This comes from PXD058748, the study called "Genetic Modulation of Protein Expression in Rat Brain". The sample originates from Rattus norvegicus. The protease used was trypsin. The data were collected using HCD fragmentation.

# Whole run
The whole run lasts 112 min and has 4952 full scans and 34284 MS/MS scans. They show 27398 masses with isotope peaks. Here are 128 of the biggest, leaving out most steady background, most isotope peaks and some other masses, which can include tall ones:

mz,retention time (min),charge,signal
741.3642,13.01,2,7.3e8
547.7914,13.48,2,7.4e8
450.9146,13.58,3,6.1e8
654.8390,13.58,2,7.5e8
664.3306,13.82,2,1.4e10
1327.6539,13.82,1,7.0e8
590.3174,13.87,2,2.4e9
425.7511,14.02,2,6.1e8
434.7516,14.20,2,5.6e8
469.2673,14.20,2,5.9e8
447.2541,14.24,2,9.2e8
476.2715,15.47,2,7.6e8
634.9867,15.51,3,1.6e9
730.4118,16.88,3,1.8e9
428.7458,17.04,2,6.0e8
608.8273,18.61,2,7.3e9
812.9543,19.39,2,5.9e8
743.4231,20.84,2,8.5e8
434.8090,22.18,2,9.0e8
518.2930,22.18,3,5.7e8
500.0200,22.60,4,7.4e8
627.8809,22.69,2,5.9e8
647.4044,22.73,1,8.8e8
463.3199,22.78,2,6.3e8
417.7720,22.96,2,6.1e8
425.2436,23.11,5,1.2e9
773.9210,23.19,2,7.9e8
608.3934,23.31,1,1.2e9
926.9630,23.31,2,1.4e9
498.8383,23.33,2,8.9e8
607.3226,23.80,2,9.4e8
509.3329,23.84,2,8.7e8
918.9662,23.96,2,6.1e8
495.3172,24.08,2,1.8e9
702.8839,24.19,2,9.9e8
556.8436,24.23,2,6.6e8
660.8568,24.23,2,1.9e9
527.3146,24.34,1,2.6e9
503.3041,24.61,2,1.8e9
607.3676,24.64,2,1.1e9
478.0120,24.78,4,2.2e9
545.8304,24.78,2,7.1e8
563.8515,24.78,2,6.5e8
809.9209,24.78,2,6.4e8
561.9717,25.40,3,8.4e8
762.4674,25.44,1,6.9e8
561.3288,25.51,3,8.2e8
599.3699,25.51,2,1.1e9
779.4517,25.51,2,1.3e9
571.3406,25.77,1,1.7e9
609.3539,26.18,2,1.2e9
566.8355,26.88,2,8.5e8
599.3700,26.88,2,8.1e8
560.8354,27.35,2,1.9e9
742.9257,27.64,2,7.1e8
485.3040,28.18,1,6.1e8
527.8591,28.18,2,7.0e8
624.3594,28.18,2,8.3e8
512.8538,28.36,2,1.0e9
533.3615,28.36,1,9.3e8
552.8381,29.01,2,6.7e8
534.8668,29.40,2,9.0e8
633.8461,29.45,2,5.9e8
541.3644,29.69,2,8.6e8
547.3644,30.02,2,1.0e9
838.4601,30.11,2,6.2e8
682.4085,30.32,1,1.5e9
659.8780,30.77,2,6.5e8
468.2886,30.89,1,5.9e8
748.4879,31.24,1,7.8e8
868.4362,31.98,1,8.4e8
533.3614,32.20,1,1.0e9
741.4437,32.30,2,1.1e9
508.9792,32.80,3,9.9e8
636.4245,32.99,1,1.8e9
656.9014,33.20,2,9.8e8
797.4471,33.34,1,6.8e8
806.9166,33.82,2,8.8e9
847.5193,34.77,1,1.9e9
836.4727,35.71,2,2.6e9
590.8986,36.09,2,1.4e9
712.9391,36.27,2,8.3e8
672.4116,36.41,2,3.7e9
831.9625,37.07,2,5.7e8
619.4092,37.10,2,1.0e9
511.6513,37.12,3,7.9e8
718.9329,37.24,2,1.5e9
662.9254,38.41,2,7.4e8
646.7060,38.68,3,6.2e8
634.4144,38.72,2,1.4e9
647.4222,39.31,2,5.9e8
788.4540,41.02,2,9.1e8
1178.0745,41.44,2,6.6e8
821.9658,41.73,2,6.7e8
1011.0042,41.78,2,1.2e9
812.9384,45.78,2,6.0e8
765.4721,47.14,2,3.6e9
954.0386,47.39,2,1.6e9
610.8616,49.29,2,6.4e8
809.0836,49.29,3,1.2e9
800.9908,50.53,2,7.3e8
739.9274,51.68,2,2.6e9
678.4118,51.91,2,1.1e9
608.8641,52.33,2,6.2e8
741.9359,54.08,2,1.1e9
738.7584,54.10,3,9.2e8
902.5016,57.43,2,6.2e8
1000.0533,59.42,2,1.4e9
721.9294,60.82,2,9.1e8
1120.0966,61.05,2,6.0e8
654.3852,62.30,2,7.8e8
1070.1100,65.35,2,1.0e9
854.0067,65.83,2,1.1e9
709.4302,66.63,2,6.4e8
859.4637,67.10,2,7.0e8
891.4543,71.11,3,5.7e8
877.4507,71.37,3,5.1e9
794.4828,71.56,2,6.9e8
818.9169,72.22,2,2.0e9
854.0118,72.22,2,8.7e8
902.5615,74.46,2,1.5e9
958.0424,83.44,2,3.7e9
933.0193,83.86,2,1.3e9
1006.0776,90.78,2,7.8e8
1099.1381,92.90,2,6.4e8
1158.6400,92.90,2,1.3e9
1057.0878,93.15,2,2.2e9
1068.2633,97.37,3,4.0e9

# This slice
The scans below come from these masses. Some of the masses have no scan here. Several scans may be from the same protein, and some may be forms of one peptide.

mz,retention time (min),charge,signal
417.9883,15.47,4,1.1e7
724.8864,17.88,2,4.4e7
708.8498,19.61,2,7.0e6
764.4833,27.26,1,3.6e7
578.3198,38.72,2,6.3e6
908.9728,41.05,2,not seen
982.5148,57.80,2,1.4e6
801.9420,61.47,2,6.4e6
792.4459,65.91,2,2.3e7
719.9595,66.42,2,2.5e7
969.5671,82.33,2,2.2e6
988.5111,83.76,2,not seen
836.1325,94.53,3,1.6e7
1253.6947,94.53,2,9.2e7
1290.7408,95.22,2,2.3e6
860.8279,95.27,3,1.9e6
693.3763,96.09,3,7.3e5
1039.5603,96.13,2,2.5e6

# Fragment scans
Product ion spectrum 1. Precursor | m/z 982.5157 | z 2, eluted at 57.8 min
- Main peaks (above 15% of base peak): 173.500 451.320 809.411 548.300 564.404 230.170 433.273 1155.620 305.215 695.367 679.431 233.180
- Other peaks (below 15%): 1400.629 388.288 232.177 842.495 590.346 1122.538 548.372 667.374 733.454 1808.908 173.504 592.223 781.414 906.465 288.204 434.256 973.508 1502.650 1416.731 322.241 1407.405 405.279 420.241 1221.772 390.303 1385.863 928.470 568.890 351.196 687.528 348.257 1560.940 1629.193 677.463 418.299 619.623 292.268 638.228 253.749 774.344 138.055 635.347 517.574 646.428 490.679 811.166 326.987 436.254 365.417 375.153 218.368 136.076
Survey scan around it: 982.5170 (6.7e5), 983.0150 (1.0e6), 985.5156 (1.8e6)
Possible identities:
1. [TMTpro]-QDFNPSEYDLK[TMTpro] (0.99)
Protein: Tether containing UBX domain for GLUT4 (Aspscr1, A6HLH6)
Peak labels:
* 136.076 = Y immonium
* 305.215 = intact tag
* 405.279 = a1
* 433.273 = b1
* 451.320 = y1
* 548.300 = b2
* 564.404 = y2
* 592.223 = int PSEYD
* 667.374 = a3
* 679.431 = y3
* 695.367 = b3
* 781.414 = a4
* 809.411 = b4
* 842.495 = y4
* 906.465 = b5
* 973.508 = prec-18^2
* 1122.538 = b7
* 1155.620 = y7
* 1400.629 = b9
* 1416.731 = y9

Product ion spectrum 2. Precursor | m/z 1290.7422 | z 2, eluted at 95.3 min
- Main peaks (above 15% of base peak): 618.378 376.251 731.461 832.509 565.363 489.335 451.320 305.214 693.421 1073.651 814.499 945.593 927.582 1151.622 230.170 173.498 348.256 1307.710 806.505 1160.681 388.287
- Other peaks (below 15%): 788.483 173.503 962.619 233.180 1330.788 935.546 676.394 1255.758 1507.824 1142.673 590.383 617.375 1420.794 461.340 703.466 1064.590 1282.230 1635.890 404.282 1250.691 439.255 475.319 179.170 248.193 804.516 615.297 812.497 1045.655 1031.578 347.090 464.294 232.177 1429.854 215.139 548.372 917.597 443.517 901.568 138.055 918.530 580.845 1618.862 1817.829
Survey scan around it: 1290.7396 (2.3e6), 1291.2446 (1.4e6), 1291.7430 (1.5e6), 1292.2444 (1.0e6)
Possible identities:
1. [TMTpro]-AIELTLQSLGVSEELQNK[TMTpro] (0.99)
Protein: Tyrosine-protein kinase Mer (Mertk, P57097)
Peak labels:
* 215.139 = int LT
* 305.214 = intact tag
* 348.256 = a1
* 376.251 = b1
* 451.320 = y1
* 461.340 = a2
* 489.335 = b2
* 565.363 = y2
* 590.383 = a3
* 618.378 = b3
* 676.394 = y3-17
* 693.421 = y3
* 703.466 = a4
* 731.461 = b4
* 804.516 = a5
* 806.505 = y4
* 814.499 = b5-18
* 832.509 = b5
* 917.597 = a6
* 927.582 = b6-18
* 935.546 = y5
* 945.593 = b6
* 1045.655 = a7
* 1064.590 = y6
* 1073.651 = b7
* 1142.673 = b8-18
* 1151.622 = y7
* 1160.681 = b8
* 1250.691 = y8
* 1255.758 = b9-18
* 1282.230 = prec-17^2
* 1307.710 = y9
* 1330.788 = b10
* 1420.794 = y10
* 1429.854 = b11
* 1507.824 = y11
* 1618.862 = y12-17
* 1635.890 = y12

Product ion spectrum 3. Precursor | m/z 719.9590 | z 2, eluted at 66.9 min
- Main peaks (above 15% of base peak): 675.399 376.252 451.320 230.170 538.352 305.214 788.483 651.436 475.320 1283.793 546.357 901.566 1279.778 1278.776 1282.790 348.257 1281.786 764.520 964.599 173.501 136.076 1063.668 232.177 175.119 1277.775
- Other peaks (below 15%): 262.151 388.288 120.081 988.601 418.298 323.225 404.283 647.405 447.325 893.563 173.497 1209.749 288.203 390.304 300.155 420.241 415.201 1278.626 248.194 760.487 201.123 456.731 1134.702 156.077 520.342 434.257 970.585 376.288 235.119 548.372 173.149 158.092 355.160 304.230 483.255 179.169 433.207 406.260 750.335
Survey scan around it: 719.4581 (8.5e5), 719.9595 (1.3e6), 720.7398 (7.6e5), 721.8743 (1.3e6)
Possible identities:
1. [TMTpro]-AVAEILSK[TMTpro] (0.99)
Protein: Endophilin-A3 (Sh3gl3, O35180)
Peak labels:
* 201.123 = int LS
* 300.155 = int VAE
* 305.214 = intact tag
* 348.257 = a1
* 376.252 = b1
* 447.325 = a2
* 451.320 = y1
* 475.320 = b2
* 520.342 = y2-18
* 538.352 = y2
* 546.357 = b3
* 647.405 = a4
* 651.436 = y3
* 675.399 = b4
* 760.487 = a5
* 764.520 = y4
* 788.483 = b5
* 893.563 = y5
* 901.566 = b6
* 964.599 = y6
* 970.585 = b7-18
* 988.601 = b7
* 1063.668 = y7

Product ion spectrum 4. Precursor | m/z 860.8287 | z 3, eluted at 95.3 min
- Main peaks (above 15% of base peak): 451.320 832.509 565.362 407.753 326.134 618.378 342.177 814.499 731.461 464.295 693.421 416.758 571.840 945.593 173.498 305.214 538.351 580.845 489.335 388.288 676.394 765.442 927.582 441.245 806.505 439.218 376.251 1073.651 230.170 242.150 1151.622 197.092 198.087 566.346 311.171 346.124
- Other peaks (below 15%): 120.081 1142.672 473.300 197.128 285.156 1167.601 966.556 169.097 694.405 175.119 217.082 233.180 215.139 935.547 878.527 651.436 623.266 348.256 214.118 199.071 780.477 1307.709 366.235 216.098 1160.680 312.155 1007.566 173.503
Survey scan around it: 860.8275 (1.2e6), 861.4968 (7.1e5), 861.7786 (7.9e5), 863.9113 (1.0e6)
The same neutral mass as scan 2, at another charge and at about the same time. Recurring here: scan 2's b8, y1, y2, y3, y4, y5, y7 and y9.
Possible identities:
1. [TMTpro]-AIELTLQSLGVSEELQNK[TMTpro] (0.99)
Protein: Tyrosine-protein kinase Mer (Mertk, P57097)
Peak labels:
* 197.128 = int LT-18
* 198.087 = int QS-18
* 199.071 = int SE-18
* 215.139 = int LT
* 216.098 = int QS
* 217.082 = int SE
* 242.150 = int LQ
* 305.214 = intact tag
* 346.124 = int SEE
* 348.256 = a1
* 376.251 = b1
* 451.320 = y1
* 489.335 = b2
* 565.362 = y2
* 618.378 = b3
* 676.394 = y3-17
* 693.421 = y3
* 731.461 = b4
* 806.505 = y4
* 814.499 = b5-18
* 832.509 = b5
* 927.582 = b6-18
* 935.547 = y5
* 945.593 = b6
* 1073.651 = b7
* 1142.672 = b8-18
* 1151.622 = y7
* 1160.680 = b8
* 1307.709 = y9

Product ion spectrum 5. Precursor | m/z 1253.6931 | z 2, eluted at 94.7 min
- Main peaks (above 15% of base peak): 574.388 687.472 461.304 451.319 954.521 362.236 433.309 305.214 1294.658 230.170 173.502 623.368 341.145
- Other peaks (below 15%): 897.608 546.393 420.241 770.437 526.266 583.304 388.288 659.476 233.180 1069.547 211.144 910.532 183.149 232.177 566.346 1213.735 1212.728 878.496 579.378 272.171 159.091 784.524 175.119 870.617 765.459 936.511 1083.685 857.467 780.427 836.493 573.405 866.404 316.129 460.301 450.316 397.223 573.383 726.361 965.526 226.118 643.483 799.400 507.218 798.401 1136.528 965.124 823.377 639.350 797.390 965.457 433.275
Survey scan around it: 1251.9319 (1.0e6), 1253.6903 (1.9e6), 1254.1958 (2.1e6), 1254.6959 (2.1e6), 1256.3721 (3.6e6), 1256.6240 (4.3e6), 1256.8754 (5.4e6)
Possible identities:
1. [TMTpro]-GVILPIWEPQDPSFGDK[TMTpro] (0.99)
Protein: Sodium/calcium exchanger 1 (Slc8a1, A0A8I5ZXH4)
Peak labels:
* 159.091 = W immonium
* 183.149 = int LP-28
* 211.144 = int LP
* 226.118 = int PQ
* 305.214 = intact tag
* 316.129 = int WE
* 341.145 = int PQD
* 362.236 = b1
* 397.223 = int PIW
* 433.309 = a2
* 451.319 = y1
* 461.304 = b2
* 526.266 = int PIWE
* 546.393 = a3
* 566.346 = y2
* 574.388 = b3
* 623.368 = y3
* 659.476 = a4
* 687.472 = b4
* 770.437 = y4
* 784.524 = b5
* 857.467 = y5
* 897.608 = b6
* 936.511 = y6-18
* 954.521 = y6
* 1069.547 = y7
* 1083.685 = b7
* 1212.728 = b8
* 1213.735 = b8 M+1
* 1294.658 = y9

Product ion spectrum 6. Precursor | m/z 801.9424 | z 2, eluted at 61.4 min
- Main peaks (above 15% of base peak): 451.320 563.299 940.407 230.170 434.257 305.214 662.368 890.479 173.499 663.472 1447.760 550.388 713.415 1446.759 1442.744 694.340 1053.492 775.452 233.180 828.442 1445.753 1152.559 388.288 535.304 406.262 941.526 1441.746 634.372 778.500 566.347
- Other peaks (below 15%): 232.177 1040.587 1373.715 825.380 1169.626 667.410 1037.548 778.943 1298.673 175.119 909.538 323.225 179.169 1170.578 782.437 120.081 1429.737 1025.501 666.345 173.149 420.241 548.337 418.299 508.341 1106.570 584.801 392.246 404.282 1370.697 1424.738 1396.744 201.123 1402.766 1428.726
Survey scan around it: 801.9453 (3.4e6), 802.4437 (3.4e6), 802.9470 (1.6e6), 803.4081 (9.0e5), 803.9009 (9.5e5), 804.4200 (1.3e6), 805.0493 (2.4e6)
Possible identities:
1. [TMTpro]-EEMMDIVK[TMTpro] (0.99)
Protein: A-type potassium channel modulatory protein KCNIP1 (Kcnip1, Q8R426)
Peak labels:
* 305.214 = intact tag
* 406.262 = a1
* 434.257 = b1
* 451.320 = y1
* 535.304 = a2
* 550.388 = y2
* 563.299 = b2
* 663.472 = y3
* 666.345 = a3
* 694.340 = b3
* 778.500 = y4
* 825.380 = b4
* 909.538 = y5
* 940.407 = b5
* 1025.501 = a6
* 1040.587 = y6
* 1053.492 = b6
* 1152.559 = b7
* 1169.626 = y7

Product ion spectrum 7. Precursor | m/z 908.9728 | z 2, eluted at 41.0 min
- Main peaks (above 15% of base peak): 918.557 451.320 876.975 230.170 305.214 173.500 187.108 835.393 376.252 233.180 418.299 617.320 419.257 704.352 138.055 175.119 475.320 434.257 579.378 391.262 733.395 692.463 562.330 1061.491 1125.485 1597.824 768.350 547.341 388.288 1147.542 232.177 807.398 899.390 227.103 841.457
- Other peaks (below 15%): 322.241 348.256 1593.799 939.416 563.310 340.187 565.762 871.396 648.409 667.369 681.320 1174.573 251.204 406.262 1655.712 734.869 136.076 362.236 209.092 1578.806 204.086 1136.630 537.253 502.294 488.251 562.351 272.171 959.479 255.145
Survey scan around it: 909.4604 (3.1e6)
Possible identities:
1. [TMTpro]-NM[Oxidation]DSMPELQK[TMTpro] (0.99)
Protein: Regulator of nonsense transcripts 1 (Upf1, A0A0U1RS25)
Peak labels:
* 305.214 = intact tag
* 340.187 = int PEL
* 391.262 = a1
* 419.257 = b1
* 451.320 = y1
* 502.294 = b2-64
* 562.351 = y2-17
* 579.378 = y2
* 617.320 = b3-64
* 681.320 = b3
* 692.463 = y3
* 704.352 = b4-64
* 768.350 = b4
* 835.393 = b5-64
* 871.396 = a5
* 876.975 = prec-64^2
* 899.390 = b5
* 918.557 = y5
* 1061.491 = b7-64
* 1125.485 = b7
* 1136.630 = y7
* 1174.573 = b8-64

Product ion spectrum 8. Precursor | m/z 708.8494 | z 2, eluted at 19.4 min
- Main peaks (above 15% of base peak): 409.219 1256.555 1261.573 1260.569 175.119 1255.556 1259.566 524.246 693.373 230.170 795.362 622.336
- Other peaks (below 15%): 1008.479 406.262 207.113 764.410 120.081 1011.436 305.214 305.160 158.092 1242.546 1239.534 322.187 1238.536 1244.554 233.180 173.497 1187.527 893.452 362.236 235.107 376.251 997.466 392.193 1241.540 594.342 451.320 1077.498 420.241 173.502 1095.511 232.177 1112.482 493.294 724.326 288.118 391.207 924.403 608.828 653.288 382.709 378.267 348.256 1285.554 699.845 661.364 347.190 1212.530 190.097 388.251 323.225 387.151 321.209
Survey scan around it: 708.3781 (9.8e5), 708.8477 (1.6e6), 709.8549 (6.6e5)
Possible identities:
1. [TMTpro]-TSEAAEDSFR (0.99)
Protein: Chondroitin sulfate proteoglycan 4 (Cspg4, Q00657)
Peak labels:
* 120.081 = F immonium
* 158.092 = y1-17
* 175.119 = y1
* 207.113 = int SF-28
* 235.107 = int SF
* 288.118 = int SEA
* 305.160 = y2-17
* 305.214 = intact tag
* 322.187 = y2
* 378.267 = a1
* 387.151 = int AAED
* 391.207 = y3-18
* 392.193 = y3-17
* 406.262 = b1
* 409.219 = y3
* 493.294 = b2
* 524.246 = y4
* 594.342 = a3
* 622.336 = b3
* 653.288 = y5
* 693.373 = b4
* 699.845 = prec-18^2
* 724.326 = y6
* 764.410 = b5
* 795.362 = y7
* 893.452 = b6
* 924.403 = y8
* 1008.479 = b7
* 1011.436 = y9
* 1077.498 = b8-18
* 1095.511 = b8

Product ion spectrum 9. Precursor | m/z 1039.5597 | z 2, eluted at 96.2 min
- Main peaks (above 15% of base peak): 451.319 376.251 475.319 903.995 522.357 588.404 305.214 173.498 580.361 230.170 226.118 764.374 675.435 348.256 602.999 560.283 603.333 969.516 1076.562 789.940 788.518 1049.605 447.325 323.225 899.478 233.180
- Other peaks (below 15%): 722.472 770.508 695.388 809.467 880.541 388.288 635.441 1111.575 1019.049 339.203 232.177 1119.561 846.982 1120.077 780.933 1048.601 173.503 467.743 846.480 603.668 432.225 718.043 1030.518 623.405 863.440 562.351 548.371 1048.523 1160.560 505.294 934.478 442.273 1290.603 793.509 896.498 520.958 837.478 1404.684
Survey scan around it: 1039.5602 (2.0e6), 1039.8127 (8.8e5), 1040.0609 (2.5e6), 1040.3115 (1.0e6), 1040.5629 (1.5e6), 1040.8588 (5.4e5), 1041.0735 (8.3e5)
Possible identities:
1. [TMTpro]-AVISLMEMGFDEK[TMTpro] (0.99)
Protein: Ubiquitin-associated domain-containing protein 1 (Ubac1, Q5XIR9)
Peak labels:
* 305.214 = intact tag
* 348.256 = a1
* 376.251 = b1
* 447.325 = a2
* 451.319 = y1
* 475.319 = b2
* 562.351 = y2-18
* 580.361 = y2
* 588.404 = b3
* 675.435 = b4
* 695.388 = y3
* 770.508 = b5-18
* 788.518 = b5
* 899.478 = y5
* 1030.518 = y6
* 1048.601 = b7
* 1290.603 = y8

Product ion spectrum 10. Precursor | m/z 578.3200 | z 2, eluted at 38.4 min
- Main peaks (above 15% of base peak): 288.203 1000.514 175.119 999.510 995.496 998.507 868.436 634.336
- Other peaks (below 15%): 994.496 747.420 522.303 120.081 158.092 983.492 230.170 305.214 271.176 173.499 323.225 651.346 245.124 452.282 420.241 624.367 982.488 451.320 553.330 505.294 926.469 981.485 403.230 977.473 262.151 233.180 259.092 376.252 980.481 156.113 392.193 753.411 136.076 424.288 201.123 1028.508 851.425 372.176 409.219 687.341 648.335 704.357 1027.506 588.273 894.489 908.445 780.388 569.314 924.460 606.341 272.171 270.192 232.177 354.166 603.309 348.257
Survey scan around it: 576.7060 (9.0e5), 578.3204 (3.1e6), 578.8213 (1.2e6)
Possible identities:
1. [TMTpro]-AEELFSR (0.85)
2. [TMTpro]-AEEIFSR (0.15)
The sequence fits with Ile and with Leu.
Protein: AMP deaminase 2 (Ampd2, Q02356)
Peak labels for the leading candidate:
* 120.081 = F immonium
* 158.092 = y1-17
* 175.119 = y1
* 245.124 = y2-17
* 262.151 = y2
* 305.214 = intact tag
* 348.257 = a1
* 354.166 = int EEL-18
* 372.176 = int EEL
* 376.252 = b1
* 392.193 = y3-17
* 409.219 = y3
* 505.294 = b2
* 522.303 = y4
* 569.314 = prec-18^2
* 606.341 = a3
* 634.336 = b3
* 651.346 = y5
* 747.420 = b4
* 780.388 = y6
* 894.489 = b5

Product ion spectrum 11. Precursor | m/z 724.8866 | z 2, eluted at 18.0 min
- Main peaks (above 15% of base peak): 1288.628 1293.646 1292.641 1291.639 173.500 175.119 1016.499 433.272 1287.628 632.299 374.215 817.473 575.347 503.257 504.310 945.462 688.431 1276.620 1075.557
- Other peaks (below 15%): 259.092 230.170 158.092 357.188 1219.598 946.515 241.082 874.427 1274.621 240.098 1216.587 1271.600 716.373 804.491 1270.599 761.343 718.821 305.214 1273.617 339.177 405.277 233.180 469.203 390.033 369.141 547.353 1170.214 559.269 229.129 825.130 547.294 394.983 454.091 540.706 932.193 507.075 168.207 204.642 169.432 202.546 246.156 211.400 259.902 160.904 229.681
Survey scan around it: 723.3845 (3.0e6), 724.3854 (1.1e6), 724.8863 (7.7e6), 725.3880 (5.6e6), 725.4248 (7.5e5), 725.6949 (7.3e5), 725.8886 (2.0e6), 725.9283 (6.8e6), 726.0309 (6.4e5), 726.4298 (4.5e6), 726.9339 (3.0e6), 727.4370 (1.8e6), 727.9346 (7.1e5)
Possible identities:
1. [TMTpro]-QAALEEEQAR (0.99)
Protein: Phosphatidylinositol-binding clathrin assembly protein (Picalm, O55012)
Peak labels:
* 158.092 = y1-17
* 175.119 = y1
* 229.129 = y2-17
* 246.156 = y2
* 305.214 = intact tag
* 357.188 = y3-17
* 374.215 = y3
* 405.277 = a1
* 433.272 = b1
* 503.257 = y4
* 504.310 = b2
* 547.353 = a3
* 575.347 = b3
* 632.299 = y5
* 688.431 = b4
* 716.373 = prec-17^2
* 761.343 = y6
* 817.473 = b5
* 874.427 = y7
* 945.462 = y8
* 946.515 = b6
* 1016.499 = y9
* 1075.557 = b7

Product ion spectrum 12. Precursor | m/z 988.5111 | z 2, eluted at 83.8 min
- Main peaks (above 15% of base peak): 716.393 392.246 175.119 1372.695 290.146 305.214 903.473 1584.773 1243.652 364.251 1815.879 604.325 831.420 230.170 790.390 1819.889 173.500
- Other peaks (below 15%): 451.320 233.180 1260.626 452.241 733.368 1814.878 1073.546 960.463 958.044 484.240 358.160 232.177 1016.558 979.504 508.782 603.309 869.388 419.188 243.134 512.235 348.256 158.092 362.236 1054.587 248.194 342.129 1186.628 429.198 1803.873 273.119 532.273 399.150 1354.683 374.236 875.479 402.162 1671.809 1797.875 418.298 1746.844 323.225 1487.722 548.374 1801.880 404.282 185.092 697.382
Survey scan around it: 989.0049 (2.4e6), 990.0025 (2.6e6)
Possible identities:
1. [TMTpro]-SPDEGLIEDLALEDR (0.99)
Protein: Biogenesis of lysosome-related organelles complex 1 subunit 6 (Bloc1s6, Q4V8A6)
Peak labels:
* 158.092 = y1-17
* 175.119 = y1
* 243.134 = int IE
* 273.119 = y2-17
* 290.146 = y2
* 305.214 = intact tag
* 342.129 = int PDE
* 358.160 = int IED
* 364.251 = a1
* 392.246 = b1
* 399.150 = int PDEG
* 402.162 = y3-17
* 419.188 = y3
* 429.198 = int EDLA
* 512.235 = int PDEGL
* 532.273 = y4
* 603.309 = y5
* 604.325 = b3
* 716.393 = y6
* 733.368 = b4
* 790.390 = b5
* 831.420 = y7
* 875.479 = a6
* 903.473 = b6
* 960.463 = y8
* 979.504 = prec-18^2
* 1016.558 = b7
* 1073.546 = y9
* 1186.628 = y10
* 1243.652 = y11
* 1260.626 = b9
* 1354.683 = y12-18
* 1372.695 = y12
* 1487.722 = y13
* 1584.773 = y14

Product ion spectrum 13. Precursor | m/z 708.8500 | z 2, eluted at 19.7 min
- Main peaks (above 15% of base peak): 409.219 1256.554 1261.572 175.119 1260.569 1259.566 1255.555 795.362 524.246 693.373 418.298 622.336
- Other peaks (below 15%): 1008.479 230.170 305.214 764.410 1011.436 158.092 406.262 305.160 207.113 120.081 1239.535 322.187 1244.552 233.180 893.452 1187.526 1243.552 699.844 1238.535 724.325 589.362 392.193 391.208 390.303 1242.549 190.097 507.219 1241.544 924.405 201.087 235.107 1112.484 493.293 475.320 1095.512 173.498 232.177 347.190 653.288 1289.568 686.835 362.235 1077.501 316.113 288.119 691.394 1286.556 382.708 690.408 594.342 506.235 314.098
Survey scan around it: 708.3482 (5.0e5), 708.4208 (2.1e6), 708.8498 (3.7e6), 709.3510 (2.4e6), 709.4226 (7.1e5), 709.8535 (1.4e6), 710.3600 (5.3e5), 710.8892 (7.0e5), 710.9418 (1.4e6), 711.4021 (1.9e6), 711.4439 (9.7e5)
The same precursor as scan 8 and at about the same time. Shared peaks include that scan's y2, y3, y4, y5, y6, y7, y8 and y9.
Possible identities:
1. [TMTpro]-TSEAAEDSFR (0.99)
Protein: Chondroitin sulfate proteoglycan 4 (Cspg4, Q00657)
Peak labels:
* 120.081 = F immonium
* 158.092 = y1-17
* 175.119 = y1
* 201.087 = int EA
* 207.113 = int SF-28
* 235.107 = int SF
* 288.119 = int SEA
* 305.160 = y2-17
* 305.214 = intact tag
* 316.113 = int AED
* 322.187 = y2
* 391.208 = y3-18
* 392.193 = y3-17
* 406.262 = b1
* 409.219 = y3
* 493.293 = b2
* 506.235 = y4-18
* 507.219 = y4-17
* 524.246 = y4
* 594.342 = a3
* 622.336 = b3
* 653.288 = y5
* 693.373 = b4
* 699.844 = prec-18^2
* 724.325 = y6
* 764.410 = b5
* 795.362 = y7
* 893.452 = b6
* 924.405 = y8
* 1008.479 = b7
* 1011.436 = y9
* 1077.501 = b8-18
* 1095.512 = b8

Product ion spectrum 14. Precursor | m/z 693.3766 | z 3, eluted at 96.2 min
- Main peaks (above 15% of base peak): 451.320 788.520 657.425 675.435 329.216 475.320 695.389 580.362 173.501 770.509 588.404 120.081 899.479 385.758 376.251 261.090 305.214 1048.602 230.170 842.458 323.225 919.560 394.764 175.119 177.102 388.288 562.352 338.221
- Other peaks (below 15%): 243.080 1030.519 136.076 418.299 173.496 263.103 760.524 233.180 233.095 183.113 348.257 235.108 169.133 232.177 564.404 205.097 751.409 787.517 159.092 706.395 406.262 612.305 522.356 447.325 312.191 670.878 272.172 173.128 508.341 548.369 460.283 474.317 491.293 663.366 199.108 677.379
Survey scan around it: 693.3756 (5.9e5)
The same neutral mass as scan 9, at another charge and at about the same time. Shared peaks include scan 9's b4, b5, b7, y1, y2, y3, y5 and y6.
Possible identities:
1. [TMTpro]-AVISLMEMGFDEK[TMTpro] (0.99)
Protein: Ubiquitin-associated domain-containing protein 1 (Ubac1, Q5XIR9)
Peak labels:
* 120.081 = F immonium
* 177.102 = int GF-28
* 205.097 = int GF
* 233.095 = int ME-28
* 235.108 = int FD-28
* 243.080 = int ME-18
* 261.090 = int ME
* 263.103 = int FD
* 305.214 = intact tag
* 348.257 = a1
* 376.251 = b1
* 447.325 = a2
* 451.320 = y1
* 475.320 = b2
* 562.352 = y2-18
* 580.362 = y2
* 588.404 = b3
* 657.425 = b4-18
* 675.435 = b4
* 677.379 = y3-18
* 695.389 = y3
* 760.524 = a5
* 770.509 = b5-18
* 788.520 = b5
* 842.458 = y4
* 899.479 = y5
* 919.560 = b6
* 1030.519 = y6
* 1048.602 = b7

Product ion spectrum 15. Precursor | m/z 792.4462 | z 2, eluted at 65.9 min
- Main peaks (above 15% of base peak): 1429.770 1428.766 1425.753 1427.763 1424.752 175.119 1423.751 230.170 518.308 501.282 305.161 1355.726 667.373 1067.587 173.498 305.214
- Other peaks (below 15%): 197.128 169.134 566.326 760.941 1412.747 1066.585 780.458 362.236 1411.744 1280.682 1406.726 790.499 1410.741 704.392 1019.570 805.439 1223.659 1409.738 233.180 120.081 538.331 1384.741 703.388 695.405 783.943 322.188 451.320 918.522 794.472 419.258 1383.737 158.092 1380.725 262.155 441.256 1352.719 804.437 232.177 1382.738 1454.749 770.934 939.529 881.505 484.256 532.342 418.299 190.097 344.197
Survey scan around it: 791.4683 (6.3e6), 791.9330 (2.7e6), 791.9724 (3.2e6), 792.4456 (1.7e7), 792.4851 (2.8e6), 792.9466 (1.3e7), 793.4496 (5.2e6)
Possible identities:
1. [TMTpro]-GGFTLTGQPVFR (0.99)
Protein: Sodium/calcium exchanger 1 (Slc8a1, A0A8I5ZXH4)
Peak labels:
* 120.081 = F immonium
* 158.092 = y1-17
* 175.119 = y1
* 305.161 = y2-17
* 305.214 = intact tag
* 322.188 = y2
* 344.197 = int PVF
* 362.236 = b1
* 419.258 = b2
* 501.282 = y4-17
* 518.308 = y4
* 538.331 = a3
* 566.326 = b3
* 667.373 = b4
* 703.388 = y6
* 780.458 = b5
* 804.437 = y7
* 881.505 = b6
* 1066.585 = b8

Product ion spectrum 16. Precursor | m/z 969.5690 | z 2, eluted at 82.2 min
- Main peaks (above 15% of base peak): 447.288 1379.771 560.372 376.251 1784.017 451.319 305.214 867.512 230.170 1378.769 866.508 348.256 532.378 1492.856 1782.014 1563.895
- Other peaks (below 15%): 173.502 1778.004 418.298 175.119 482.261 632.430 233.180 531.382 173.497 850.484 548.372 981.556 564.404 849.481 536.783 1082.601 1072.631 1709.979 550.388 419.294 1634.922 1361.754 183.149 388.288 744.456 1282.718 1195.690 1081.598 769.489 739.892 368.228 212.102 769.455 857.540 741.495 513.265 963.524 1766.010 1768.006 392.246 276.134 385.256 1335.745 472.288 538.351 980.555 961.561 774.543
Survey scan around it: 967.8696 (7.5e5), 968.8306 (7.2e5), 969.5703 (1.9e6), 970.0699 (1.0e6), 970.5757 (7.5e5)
Possible identities:
1. [TMTpro]-AALPSLTNPPSLSPIR (0.99)
Protein: Huntingtin (Htt, G3V9P7)
Peak labels:
* 175.119 = y1
* 212.102 = int NP
* 305.214 = intact tag
* 348.256 = a1
* 368.228 = y3-17
* 376.251 = b1
* 385.256 = y3
* 419.294 = a2
* 447.288 = b2
* 472.288 = y4
* 482.261 = int PPSLS
* 513.265 = int PSLTN
* 532.378 = a3
* 560.372 = b3
* 744.456 = b5
* 769.455 = y7
* 849.481 = y8-17
* 850.484 = y8-17 M+1
* 857.540 = b6
* 866.508 = y8
* 963.524 = y9-17
* 980.555 = y9
* 1072.631 = b8
* 1081.598 = y10
* 1378.769 = y13

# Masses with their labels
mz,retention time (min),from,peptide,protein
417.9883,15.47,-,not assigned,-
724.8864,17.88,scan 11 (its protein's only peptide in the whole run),[TMTpro]-QAALEEEQAR,Picalm (rests on one peptide)
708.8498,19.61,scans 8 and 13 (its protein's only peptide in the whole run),[TMTpro]-TSEAAEDSFR,Cspg4 (rests on one peptide)
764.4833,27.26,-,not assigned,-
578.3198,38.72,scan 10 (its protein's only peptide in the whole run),[TMTpro]-AEELFSR,Ampd2 (rests on one peptide)
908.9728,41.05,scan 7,[TMTpro]-NM[Oxidation]DSMPELQK[TMTpro],Upf1
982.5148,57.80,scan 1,[TMTpro]-QDFNPSEYDLK[TMTpro],Aspscr1
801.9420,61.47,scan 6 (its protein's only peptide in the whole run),[TMTpro]-EEMMDIVK[TMTpro],Kcnip1 (rests on one peptide)
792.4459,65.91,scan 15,[TMTpro]-GGFTLTGQPVFR,Slc8a1
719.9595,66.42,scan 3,[TMTpro]-AVAEILSK[TMTpro],Sh3gl3
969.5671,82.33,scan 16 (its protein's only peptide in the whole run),[TMTpro]-AALPSLTNPPSLSPIR,Htt (rests on one peptide)
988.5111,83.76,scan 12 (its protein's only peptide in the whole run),[TMTpro]-SPDEGLIEDLALEDR,Bloc1s6 (rests on one peptide)
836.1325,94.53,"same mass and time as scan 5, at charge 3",[TMTpro]-GVILPIWEPQDPSFGDK[TMTpro],Slc8a1
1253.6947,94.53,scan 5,[TMTpro]-GVILPIWEPQDPSFGDK[TMTpro],Slc8a1
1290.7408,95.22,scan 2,[TMTpro]-AIELTLQSLGVSEELQNK[TMTpro],Mertk
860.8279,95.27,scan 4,[TMTpro]-AIELTLQSLGVSEELQNK[TMTpro],Mertk
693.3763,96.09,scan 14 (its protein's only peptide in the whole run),[TMTpro]-AVISLMEMGFDEK[TMTpro],Ubac1 (rests on one peptide)
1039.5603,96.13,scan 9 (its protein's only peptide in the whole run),[TMTpro]-AVISLMEMGFDEK[TMTpro],Ubac1 (rests on one peptide)

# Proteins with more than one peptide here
- Scans 5 and 15: 2 peptides of Sodium/calcium exchanger 1 (Slc8a1, A0A8I5ZXH4). These scans cover residues 55-71 and 635-646 of its 965 residues.